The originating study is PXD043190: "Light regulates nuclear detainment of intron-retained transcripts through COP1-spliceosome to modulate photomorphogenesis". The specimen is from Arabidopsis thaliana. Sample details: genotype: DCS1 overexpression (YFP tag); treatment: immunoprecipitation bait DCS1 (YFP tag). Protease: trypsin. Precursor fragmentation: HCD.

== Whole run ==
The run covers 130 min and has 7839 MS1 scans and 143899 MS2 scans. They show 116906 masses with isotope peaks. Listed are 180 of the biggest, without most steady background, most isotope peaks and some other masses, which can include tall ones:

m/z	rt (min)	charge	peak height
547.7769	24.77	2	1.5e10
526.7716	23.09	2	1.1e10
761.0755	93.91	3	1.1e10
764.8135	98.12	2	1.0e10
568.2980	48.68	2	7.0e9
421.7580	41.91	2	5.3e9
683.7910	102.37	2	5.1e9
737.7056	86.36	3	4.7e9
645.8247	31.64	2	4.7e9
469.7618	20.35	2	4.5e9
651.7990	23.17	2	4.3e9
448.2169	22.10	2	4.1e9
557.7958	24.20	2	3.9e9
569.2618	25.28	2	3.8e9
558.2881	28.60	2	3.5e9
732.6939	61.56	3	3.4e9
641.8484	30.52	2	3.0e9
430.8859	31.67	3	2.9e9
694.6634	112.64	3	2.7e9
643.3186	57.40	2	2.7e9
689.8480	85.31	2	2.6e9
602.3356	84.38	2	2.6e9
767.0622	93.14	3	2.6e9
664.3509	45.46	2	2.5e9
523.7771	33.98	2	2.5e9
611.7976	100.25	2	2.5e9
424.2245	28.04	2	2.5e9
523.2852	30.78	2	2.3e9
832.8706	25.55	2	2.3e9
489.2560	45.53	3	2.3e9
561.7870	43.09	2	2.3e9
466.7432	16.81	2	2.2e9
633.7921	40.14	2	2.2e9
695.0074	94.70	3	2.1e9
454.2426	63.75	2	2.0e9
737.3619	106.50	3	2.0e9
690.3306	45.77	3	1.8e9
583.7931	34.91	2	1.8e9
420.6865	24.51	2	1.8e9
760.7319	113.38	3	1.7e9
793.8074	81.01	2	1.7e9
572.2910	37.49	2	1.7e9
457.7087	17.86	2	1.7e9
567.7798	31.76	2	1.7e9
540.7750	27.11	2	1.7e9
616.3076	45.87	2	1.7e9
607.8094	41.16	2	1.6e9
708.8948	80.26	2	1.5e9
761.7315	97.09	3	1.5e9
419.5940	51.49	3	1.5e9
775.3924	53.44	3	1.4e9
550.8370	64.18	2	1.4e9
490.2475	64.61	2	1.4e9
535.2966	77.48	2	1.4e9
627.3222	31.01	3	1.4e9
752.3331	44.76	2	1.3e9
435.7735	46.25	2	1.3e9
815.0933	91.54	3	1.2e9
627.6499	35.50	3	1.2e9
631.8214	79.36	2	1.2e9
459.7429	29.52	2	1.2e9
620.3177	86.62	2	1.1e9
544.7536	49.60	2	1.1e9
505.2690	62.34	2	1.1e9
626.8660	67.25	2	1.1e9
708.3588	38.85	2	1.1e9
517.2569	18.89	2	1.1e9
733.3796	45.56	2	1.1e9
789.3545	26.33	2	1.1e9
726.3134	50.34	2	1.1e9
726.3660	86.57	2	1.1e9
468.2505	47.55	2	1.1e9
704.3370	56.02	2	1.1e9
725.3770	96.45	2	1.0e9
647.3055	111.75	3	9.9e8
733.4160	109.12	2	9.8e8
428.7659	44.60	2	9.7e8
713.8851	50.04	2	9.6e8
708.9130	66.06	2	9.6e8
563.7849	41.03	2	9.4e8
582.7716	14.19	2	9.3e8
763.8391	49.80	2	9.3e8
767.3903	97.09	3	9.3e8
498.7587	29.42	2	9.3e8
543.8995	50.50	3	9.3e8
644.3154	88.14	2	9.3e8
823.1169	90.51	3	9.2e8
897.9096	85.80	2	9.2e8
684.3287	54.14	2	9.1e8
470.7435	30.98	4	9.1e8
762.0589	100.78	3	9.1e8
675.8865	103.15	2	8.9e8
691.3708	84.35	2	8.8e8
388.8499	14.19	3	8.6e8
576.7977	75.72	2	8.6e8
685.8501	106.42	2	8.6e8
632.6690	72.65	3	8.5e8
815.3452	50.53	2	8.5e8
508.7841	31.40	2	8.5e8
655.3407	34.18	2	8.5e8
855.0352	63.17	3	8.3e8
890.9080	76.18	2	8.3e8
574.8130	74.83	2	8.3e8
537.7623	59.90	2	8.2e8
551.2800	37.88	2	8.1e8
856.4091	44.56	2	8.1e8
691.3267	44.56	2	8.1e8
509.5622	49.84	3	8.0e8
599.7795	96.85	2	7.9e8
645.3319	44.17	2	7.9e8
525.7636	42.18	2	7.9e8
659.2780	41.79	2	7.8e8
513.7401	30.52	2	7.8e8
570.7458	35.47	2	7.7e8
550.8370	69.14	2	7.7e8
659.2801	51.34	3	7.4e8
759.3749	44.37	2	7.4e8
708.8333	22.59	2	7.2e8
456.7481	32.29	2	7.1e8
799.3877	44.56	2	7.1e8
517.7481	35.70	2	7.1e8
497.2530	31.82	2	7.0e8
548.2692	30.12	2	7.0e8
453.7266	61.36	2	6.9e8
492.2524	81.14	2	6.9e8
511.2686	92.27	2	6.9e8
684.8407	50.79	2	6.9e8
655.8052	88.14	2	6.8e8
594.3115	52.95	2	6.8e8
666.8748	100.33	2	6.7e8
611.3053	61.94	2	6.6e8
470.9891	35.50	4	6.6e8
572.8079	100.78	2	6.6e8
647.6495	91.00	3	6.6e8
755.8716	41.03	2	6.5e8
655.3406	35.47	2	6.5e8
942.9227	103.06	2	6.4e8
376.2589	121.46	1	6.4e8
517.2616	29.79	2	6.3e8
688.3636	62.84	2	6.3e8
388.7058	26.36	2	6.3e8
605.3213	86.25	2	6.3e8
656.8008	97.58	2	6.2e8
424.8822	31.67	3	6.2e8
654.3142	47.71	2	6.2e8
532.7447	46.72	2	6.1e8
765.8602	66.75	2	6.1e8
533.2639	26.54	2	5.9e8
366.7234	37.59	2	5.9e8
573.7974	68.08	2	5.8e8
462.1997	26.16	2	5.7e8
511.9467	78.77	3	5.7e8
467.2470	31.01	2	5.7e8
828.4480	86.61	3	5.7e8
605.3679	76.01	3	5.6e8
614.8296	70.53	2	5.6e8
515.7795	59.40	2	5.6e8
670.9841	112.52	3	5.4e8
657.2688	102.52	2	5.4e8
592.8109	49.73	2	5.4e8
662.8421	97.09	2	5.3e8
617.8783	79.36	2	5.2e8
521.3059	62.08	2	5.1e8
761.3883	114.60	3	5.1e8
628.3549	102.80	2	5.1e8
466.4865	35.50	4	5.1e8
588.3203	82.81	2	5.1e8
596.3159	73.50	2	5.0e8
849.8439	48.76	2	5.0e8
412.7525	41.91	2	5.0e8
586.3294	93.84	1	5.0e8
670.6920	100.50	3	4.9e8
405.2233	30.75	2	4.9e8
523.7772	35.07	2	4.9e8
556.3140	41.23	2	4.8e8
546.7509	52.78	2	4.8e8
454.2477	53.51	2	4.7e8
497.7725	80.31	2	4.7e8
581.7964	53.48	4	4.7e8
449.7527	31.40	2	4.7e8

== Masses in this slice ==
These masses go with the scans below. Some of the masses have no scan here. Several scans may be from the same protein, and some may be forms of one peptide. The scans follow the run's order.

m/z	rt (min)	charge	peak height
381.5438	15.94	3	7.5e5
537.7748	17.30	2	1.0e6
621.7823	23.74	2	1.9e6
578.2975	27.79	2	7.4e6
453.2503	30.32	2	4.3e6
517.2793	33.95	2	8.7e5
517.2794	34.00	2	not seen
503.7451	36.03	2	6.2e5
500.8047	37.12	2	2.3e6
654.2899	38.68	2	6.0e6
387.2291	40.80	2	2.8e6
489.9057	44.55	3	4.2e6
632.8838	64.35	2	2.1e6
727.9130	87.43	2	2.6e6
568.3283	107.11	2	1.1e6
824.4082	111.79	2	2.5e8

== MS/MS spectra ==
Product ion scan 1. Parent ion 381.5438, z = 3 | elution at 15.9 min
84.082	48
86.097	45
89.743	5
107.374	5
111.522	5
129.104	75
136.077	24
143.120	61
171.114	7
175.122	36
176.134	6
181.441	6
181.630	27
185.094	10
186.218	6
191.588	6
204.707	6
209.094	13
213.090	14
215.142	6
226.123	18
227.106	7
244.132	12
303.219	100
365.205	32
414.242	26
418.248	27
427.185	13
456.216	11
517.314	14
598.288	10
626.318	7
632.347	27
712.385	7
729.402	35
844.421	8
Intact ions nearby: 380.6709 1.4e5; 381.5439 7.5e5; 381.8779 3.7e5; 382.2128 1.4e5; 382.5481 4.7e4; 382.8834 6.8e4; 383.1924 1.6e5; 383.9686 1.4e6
Peak identities:
175.12,y1
303.22,y2
418.25,y3
517.31,y4
632.35,y5
729.40,y6
365.21,y6^2
844.42,y7
171.11,b2
414.24,b4
626.32,b6
143.12,a2
185.09,internal DP-CO
213.09,internal DP
244.13,internal KD
456.22,internal KDPD
84.08,imm(K-NH3)
86.10,imm(L/I)
Likeliest peptide: GLKDPDVDKR
ID confidence: very strong, 99%
Source protein: Protein ILITYHIA (ILA, F4I893)

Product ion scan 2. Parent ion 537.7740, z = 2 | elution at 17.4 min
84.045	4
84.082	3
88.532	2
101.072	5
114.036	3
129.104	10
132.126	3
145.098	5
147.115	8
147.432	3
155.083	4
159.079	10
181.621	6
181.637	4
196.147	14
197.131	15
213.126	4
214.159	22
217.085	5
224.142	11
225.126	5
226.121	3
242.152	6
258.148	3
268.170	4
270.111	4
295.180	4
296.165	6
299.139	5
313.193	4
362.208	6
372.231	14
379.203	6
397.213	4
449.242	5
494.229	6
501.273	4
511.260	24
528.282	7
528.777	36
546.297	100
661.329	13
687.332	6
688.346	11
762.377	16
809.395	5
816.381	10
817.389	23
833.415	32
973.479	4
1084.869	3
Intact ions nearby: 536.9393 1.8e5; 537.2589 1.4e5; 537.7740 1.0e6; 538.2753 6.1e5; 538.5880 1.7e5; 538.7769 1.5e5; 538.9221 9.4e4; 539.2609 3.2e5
Peak identities:
147.12,y1
362.21,y3
449.24,y4
546.30,y5
661.33,y6
762.38,y7
833.42,y8
242.15,b2
313.19,b3
129.10,y1-H2O
528.28,y5-H2O
816.38,y8-NH3
224.14,b2-H2O
225.13,b2-NH3
295.18,b3-H2O
296.17,b3-NH3
397.21,b4-NH3
511.26,b5-H2O
809.40,b8-H2O
101.07,a1
214.16,a2
528.78,precursor-H2O^2
217.09,internal TD
299.14,internal PSN
84.05,imm(Q-NH3)
84.08,imm(K-NH3)
Likeliest peptide: QLATDPSNTK
ID confidence: very strong, 99%
Source protein: Protein ILITYHIA (ILA, F4I893)

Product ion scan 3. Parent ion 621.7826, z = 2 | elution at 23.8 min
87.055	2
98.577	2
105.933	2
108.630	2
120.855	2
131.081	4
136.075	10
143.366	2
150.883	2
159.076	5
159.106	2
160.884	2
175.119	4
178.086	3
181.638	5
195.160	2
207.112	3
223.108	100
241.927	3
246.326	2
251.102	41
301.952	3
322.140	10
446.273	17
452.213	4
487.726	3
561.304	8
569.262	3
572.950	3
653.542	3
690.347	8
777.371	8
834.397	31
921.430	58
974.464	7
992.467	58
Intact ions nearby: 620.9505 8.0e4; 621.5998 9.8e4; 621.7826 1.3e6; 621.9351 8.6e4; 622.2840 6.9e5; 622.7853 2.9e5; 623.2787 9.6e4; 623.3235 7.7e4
Peak identities:
175.12,y1
446.27,y4
561.30,y5
690.35,y6
777.37,y7
834.40,y8
921.43,y9
992.47,y10
251.10,b2
322.14,b3
452.21,y9-H2O^2
974.46,y10-H2O
487.73,y10-H2O^2
569.26,y11-H2O^2
223.11,a2
131.08,internal AS-CO
159.08,internal AS
136.08,imm(Y)
Likeliest peptide: SYASGSEDGTIR
ID confidence: very strong, 99%
Source protein: Serine-threonine kinase receptor-associated protein (At1g52730, Q9SSS7)

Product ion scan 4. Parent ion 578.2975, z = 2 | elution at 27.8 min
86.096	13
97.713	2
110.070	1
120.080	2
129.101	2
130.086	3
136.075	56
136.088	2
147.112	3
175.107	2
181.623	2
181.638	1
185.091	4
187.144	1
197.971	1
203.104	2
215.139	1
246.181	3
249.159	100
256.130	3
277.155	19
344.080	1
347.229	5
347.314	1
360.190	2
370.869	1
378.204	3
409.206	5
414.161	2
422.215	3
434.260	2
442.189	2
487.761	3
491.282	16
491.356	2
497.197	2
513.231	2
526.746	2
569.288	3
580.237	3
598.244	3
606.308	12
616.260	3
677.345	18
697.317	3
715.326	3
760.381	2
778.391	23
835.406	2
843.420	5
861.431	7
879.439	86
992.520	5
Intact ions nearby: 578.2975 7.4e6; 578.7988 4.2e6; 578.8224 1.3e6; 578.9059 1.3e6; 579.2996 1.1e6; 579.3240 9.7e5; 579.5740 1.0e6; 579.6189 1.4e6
Peak identities:
147.11,y1
246.18,y2
347.23,y3
434.26,y4
491.28,y5
606.31,y6
677.35,y7
778.39,y8
879.44,y9
992.52,y10
277.16,b2
378.20,b3
129.10,y1-H2O
130.09,y1-NH3
760.38,y8-H2O
861.43,y9-H2O
487.76,y10-H2O^2
360.19,b3-H2O
249.16,a2
569.29,precursor-H2O^2
175.11,internal TT-CO
185.09,internal TT-H2O
187.14,internal IT-CO
203.10,internal TT
215.14,internal IT
86.10,imm(L/I)
136.08,imm(Y)
Likeliest peptide: YITTADGSTVK
ID confidence: very strong, 99%
Source protein: Serine-threonine kinase receptor-associated protein (At1g52730, Q9SSS7)

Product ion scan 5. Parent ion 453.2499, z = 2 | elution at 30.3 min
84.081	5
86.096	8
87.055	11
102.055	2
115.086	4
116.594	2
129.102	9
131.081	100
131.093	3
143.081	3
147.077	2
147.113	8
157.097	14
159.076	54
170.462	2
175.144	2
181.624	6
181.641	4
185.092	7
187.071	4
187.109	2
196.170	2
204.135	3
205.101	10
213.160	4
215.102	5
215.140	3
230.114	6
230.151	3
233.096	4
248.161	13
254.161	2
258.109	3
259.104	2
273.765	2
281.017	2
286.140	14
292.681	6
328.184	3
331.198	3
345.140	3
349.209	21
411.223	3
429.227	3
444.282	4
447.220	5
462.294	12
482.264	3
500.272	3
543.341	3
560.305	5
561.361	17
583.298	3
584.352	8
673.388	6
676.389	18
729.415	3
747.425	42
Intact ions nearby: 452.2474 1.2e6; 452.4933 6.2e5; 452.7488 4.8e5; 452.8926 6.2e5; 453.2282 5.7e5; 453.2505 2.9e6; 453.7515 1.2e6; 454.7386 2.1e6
Peak identities:
147.11,y1
248.16,y2
349.21,y3
462.29,y4
561.36,y5
676.39,y6
747.43,y7
159.08,b2
230.11,b3
345.14,b4
129.10,y1-H2O
230.15,y2-H2O
331.20,y3-H2O
444.28,y4-H2O
729.42,y7-H2O
131.08,a2
115.09,internal AA-CO
143.08,internal AA
187.07,internal AD
187.11,internal DV-CO
213.16,internal VL
215.10,internal DV
215.14,internal LT
258.11,internal AAD
286.14,internal ADV
84.08,imm(K-NH3)
86.10,imm(L/I)
Likeliest peptide: SAADVLTTK
ID confidence: very strong, 99%
Source protein: Protein ILITYHIA (ILA, F4I893)

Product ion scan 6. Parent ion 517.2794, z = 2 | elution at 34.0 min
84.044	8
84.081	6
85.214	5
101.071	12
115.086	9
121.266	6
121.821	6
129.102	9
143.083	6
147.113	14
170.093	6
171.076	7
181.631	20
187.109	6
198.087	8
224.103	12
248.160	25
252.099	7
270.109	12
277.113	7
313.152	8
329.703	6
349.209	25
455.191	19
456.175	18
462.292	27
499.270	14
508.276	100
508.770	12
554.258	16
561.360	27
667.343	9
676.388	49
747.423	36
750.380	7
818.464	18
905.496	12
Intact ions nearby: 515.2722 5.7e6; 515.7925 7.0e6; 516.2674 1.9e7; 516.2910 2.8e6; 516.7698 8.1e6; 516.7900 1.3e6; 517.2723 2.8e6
Against scan 5, the neutral mass is about 128.06 Da heavier. Recurring here: that scan's y1, y2, y3, y4, y5, y6 and y7.
Peak identities:
147.11,y1
248.16,y2
349.21,y3
462.29,y4
561.36,y5
676.39,y6
747.42,y7
818.46,y8
905.50,y9
129.10,y1-H2O
198.09,b2-H2O
270.11,b3-NH3
455.19,b5-H2O
456.18,b5-NH3
554.26,b6-H2O
667.34,b7-H2O
101.07,a1
508.28,precursor-H2O^2
508.77,precursor-NH3^2
115.09,internal AA-CO
143.08,internal AA
84.04,imm(Q-NH3)
84.08,imm(K-NH3)
Likeliest peptide: QSAADVLTTK
ID confidence: very strong, 99%
Source protein: Protein ILITYHIA (ILA, F4I893)

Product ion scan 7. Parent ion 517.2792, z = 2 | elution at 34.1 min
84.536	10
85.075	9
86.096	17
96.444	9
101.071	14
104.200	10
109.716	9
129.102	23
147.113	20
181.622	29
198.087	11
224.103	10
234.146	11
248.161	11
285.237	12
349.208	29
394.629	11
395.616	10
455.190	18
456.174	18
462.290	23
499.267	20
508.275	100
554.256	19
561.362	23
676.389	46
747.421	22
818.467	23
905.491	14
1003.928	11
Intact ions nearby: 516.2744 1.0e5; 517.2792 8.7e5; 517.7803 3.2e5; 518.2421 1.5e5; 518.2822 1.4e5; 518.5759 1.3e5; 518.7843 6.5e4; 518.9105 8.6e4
Same precursor as scan 6 and at about the same time. Recurring here: that scan's y2, y3, y4, y5, y6, y7, y8 and y9.
Peak identities:
147.11,y1
248.16,y2
349.21,y3
462.29,y4
561.36,y5
676.39,y6
747.42,y7
818.47,y8
905.49,y9
129.10,y1-H2O
198.09,b2-H2O
455.19,b5-H2O
456.17,b5-NH3
554.26,b6-H2O
101.07,a1
508.28,precursor-H2O^2
86.10,imm(L/I)
Likeliest peptide: QSAADVLTTK
ID confidence: very strong, 99%
Source protein: Protein ILITYHIA (ILA, F4I893)

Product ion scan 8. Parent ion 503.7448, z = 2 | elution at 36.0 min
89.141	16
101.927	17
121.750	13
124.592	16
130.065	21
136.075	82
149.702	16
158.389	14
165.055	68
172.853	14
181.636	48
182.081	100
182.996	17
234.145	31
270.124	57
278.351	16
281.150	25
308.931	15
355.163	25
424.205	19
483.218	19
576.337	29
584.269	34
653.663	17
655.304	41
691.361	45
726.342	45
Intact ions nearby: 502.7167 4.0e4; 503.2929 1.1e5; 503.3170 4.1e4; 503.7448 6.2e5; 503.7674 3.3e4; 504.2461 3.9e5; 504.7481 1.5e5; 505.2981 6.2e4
Peak identities:
182.08,y1
281.15,y2
584.27,b5
655.30,b6
726.34,b7
355.16,internal PEQ
483.22,internal PEQQ
136.08,imm(Y)
Likeliest peptide: TPEQQAAVY
ID confidence: very strong, 99%
Source protein: Protein ILITYHIA (ILA, F4I893)

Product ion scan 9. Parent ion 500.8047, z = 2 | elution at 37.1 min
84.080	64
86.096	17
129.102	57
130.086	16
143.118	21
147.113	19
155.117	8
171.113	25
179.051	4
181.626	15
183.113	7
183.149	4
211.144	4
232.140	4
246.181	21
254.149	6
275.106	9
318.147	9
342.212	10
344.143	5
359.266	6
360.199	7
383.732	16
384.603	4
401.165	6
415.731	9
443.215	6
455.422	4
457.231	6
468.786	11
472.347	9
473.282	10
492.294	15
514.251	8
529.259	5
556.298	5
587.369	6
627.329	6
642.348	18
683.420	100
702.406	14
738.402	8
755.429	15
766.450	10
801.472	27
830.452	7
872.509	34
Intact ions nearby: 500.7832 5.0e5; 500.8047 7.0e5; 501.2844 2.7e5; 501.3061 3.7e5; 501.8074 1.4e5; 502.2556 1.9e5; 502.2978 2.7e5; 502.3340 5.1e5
Peak identities:
147.11,y1
246.18,y2
359.27,y3
472.35,y4
702.41,y6
801.47,y7
872.51,y8
529.26,b5
642.35,b6
755.43,b7
129.10,y1-H2O
130.09,y1-NH3
183.11,b2-NH3
738.40,b7-NH3
492.29,precursor-NH3^2
344.14,internal DDL
401.17,internal AVDD
443.22,internal VDDL
457.23,internal DDLI
84.08,imm(K-NH3)
86.10,imm(L/I)
Likeliest peptide: KAVDDLIVK
ID confidence: very strong, 99%
Source protein: Protein ILITYHIA (ILA, F4I893)

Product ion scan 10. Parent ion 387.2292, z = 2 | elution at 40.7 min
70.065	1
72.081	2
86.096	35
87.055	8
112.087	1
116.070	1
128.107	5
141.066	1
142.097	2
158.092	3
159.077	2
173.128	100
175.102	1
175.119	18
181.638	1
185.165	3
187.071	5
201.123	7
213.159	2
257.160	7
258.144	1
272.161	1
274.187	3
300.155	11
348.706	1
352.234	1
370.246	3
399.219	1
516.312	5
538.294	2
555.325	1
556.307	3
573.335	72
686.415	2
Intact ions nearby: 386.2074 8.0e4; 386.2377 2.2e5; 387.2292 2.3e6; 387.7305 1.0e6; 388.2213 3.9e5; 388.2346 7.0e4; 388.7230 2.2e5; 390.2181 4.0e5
Peak identities:
175.12,y1
274.19,y2
516.31,y4
573.34,y5
686.42,y6
201.12,b2
258.14,b3
158.09,y1-NH3
257.16,y2-NH3
370.25,y3-NH3
555.33,y5-H2O
556.31,y5-NH3
173.13,a2
159.08,internal GE-CO
185.17,internal LV-CO
187.07,internal GE
213.16,internal LV
300.16,internal LGE
72.08,imm(V)
86.10,imm(L/I)
112.09,imm(R-NH3)
Likeliest peptide: SLGELVR
ID confidence: strong, 95%
Source protein: Protein ILITYHIA (ILA, F4I893)

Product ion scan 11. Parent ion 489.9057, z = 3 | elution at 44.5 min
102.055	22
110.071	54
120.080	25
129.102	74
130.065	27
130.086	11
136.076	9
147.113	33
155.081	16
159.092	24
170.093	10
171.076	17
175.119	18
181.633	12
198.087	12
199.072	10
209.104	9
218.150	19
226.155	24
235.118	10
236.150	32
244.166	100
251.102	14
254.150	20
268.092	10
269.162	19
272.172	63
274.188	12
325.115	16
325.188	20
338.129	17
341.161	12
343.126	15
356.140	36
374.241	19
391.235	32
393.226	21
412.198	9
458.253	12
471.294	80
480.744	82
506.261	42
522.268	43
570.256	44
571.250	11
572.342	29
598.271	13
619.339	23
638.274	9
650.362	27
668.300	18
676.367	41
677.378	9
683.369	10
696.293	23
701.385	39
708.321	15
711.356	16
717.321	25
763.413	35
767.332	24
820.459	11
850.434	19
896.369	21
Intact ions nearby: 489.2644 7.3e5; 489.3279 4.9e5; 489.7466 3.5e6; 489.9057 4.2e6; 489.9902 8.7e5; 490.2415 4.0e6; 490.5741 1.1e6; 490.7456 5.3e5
Peak identities:
147.11,y1
218.15,y2
374.24,y4
471.29,y5
236.15,y5^2
572.34,y6
701.39,y7
356.14,b3
696.29,b6
767.33,b7
896.37,b8
129.10,y1-H2O
130.09,y1-NH3
683.37,y7-H2O
338.13,b3-H2O
668.30,a6
254.15,internal PGV
325.19,internal PGVA
341.16,internal PGW
412.20,internal PGWA
102.06,imm(E)
110.07,imm(H)
159.09,imm(W)
Likeliest peptide: SMHPGWAETPGVAK
ID confidence: very strong, 99%
Source protein: NAD(P)-binding Rossmann-fold superfamily protein (At4g09750, Q9SZ91)

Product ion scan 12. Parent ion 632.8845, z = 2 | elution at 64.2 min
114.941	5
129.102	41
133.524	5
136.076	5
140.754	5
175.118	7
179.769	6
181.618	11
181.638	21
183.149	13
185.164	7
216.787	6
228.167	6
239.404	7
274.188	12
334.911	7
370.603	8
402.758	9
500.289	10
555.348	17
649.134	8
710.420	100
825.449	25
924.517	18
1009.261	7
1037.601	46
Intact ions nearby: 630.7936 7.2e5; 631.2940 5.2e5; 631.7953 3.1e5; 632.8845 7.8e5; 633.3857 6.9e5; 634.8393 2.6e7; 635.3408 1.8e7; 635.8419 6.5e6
Peak identities:
175.12,y1
274.19,y2
500.29,y4
710.42,y6
825.45,y7
924.52,y8
1037.60,y9
228.17,b2
555.35,b5
Likeliest peptide: KVLVDPIPEVR
ID confidence: very strong, 99%
Source protein: Protein ILITYHIA (ILA, F4I893)

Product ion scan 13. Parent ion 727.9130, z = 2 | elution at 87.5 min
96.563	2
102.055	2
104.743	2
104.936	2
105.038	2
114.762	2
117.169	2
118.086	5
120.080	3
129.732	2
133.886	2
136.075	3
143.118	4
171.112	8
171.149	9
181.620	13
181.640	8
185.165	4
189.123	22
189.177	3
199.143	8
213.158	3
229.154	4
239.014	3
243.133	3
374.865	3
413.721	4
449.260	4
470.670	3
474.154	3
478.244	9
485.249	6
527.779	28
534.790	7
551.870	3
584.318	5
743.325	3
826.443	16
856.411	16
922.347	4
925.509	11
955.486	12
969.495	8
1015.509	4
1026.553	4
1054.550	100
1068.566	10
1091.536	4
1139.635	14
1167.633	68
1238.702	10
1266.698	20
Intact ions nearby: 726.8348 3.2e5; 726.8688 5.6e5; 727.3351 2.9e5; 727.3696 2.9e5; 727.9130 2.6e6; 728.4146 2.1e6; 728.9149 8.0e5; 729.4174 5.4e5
Peak identities:
118.09,y1
189.12,y2
199.14,b2
826.44,b7
413.72,b7^2
925.51,b8
1054.55,b9
527.78,b9^2
1167.63,b10
584.32,b10^2
1266.70,b11
171.11,y2-H2O
171.15,a2
1026.55,a9
1139.64,a10
1238.70,a11
185.17,internal VL-CO
213.16,internal VL
243.13,internal EL
102.06,imm(E)
Likeliest peptide: VVLQRDDVELVAV
ID confidence: very strong, 99%
Source protein: Glyceraldehyde-3-phosphate dehydrogenase GAPC2, cytosolic (GAPC2, Q9FX54) (or a close relative)

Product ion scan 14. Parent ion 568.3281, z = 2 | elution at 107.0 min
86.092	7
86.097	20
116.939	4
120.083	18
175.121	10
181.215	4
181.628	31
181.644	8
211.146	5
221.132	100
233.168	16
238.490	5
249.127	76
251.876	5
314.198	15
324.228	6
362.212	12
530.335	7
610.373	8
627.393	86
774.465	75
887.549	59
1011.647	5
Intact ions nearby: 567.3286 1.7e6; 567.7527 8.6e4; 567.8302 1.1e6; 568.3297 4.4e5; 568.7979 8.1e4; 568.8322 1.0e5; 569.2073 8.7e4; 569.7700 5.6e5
Peak identities:
175.12,y1
530.34,y4
627.39,y5
314.20,y5^2
774.47,y6
887.55,y7
249.13,b2
362.21,b3
610.37,y5-NH3
221.13,a2
211.15,internal PI
86.10,imm(L/I)
120.08,imm(F)
Likeliest peptide: TFIFPILER
ID confidence: very strong, 99%
Source protein: a variant or close relative of Protein ILITYHIA (ILA, F4I893)

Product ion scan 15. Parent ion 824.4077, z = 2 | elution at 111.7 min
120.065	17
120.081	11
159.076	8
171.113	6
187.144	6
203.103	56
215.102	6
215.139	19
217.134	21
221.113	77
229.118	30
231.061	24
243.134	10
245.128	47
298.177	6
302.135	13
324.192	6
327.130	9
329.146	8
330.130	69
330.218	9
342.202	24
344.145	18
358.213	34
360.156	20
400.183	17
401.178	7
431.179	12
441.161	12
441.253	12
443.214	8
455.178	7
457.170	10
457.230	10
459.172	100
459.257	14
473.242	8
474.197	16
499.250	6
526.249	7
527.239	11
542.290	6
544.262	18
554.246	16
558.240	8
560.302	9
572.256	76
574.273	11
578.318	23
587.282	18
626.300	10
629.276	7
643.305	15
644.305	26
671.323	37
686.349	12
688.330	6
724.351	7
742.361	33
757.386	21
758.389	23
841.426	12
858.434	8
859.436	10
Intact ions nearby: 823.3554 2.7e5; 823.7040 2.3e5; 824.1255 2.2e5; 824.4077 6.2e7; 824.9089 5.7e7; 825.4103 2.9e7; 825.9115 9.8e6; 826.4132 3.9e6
Peak identities:
120.07,y1
221.11,y2
578.32,y5
231.06,b2
330.13,b3
459.17,b4
572.26,b5
671.32,b6
742.36,b7
841.43,b8
203.10,y2-H2O
560.30,y5-H2O
441.16,b4-H2O
554.25,b5-H2O
724.35,b7-H2O
302.14,a3
431.18,a4
544.26,a5
171.11,internal VA
187.14,internal IT-CO
215.10,internal DV
215.14,internal IT
217.13,internal PF-CO
229.12,internal VE
243.13,internal EL
245.13,internal PF
324.19,internal VEL-H2O
327.13,internal NDP
329.15,internal VND
342.20,internal VEL
344.15,internal DVE
358.21,internal PFI
360.16,internal DPF
400.18,internal AVND
457.23,internal DVEL
459.26,internal PFIT
473.24,internal DPFI
474.20,internal NDPF
120.08,imm(F)
Likeliest peptide: DDVELVAVNDPFITT
ID confidence: very strong, 99%
Source protein: Glyceraldehyde-3-phosphate dehydrogenase GAPC2, cytosolic (GAPC2, Q9FX54) (or a close relative)

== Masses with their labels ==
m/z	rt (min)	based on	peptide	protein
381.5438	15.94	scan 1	GLKDPDVDKR	ILA
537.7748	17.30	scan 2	QLATDPSNTK	ILA
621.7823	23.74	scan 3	SYASGSEDGTIR	Serine-threonine kinase receptor-associated protein (Q9SSS7)
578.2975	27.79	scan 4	YITTADGSTVK	Serine-threonine kinase receptor-associated protein (Q9SSS7)
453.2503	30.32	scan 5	SAADVLTTK	ILA
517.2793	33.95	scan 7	QSAADVLTTK	ILA
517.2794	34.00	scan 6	QSAADVLTTK	ILA
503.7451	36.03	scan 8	TPEQQAAVY	ILA
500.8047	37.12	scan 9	KAVDDLIVK	ILA
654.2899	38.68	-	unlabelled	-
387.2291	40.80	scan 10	SLGELVR	ILA
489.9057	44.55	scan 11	SMHPGWAETPGVAK	NAD(P)-binding Rossmann-fold superfamily protein (Q9SZ91)
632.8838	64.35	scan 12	KVLVDPIPEVR	ILA
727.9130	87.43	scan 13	VVLQRDDVELVAV	GAPC2 (or a close relative)
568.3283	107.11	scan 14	TFIFPILER	a variant or close relative of ILA
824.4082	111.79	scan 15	DDVELVAVNDPFITT	GAPC2 (or a close relative)

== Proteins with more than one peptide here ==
- Scans 1, 2, 5, 6, 7, 8, 9, 10, 12 and 14: 9 peptides of Protein ILITYHIA (ILA, F4I893) or of its close relatives.
- Scans 3 and 4: 2 peptides of Serine-threonine kinase receptor-associated protein (At1g52730, Q9SSS7). These scans cover residues 201-211 and 284-295 of its 343 residues.
- Scans 13 and 15: 2 peptides of Glyceraldehyde-3-phosphate dehydrogenase GAPC2, cytosolic (GAPC2, Q9FX54). These scans cover residues 23-42 of its 338 residues. Each could also come from a close relative.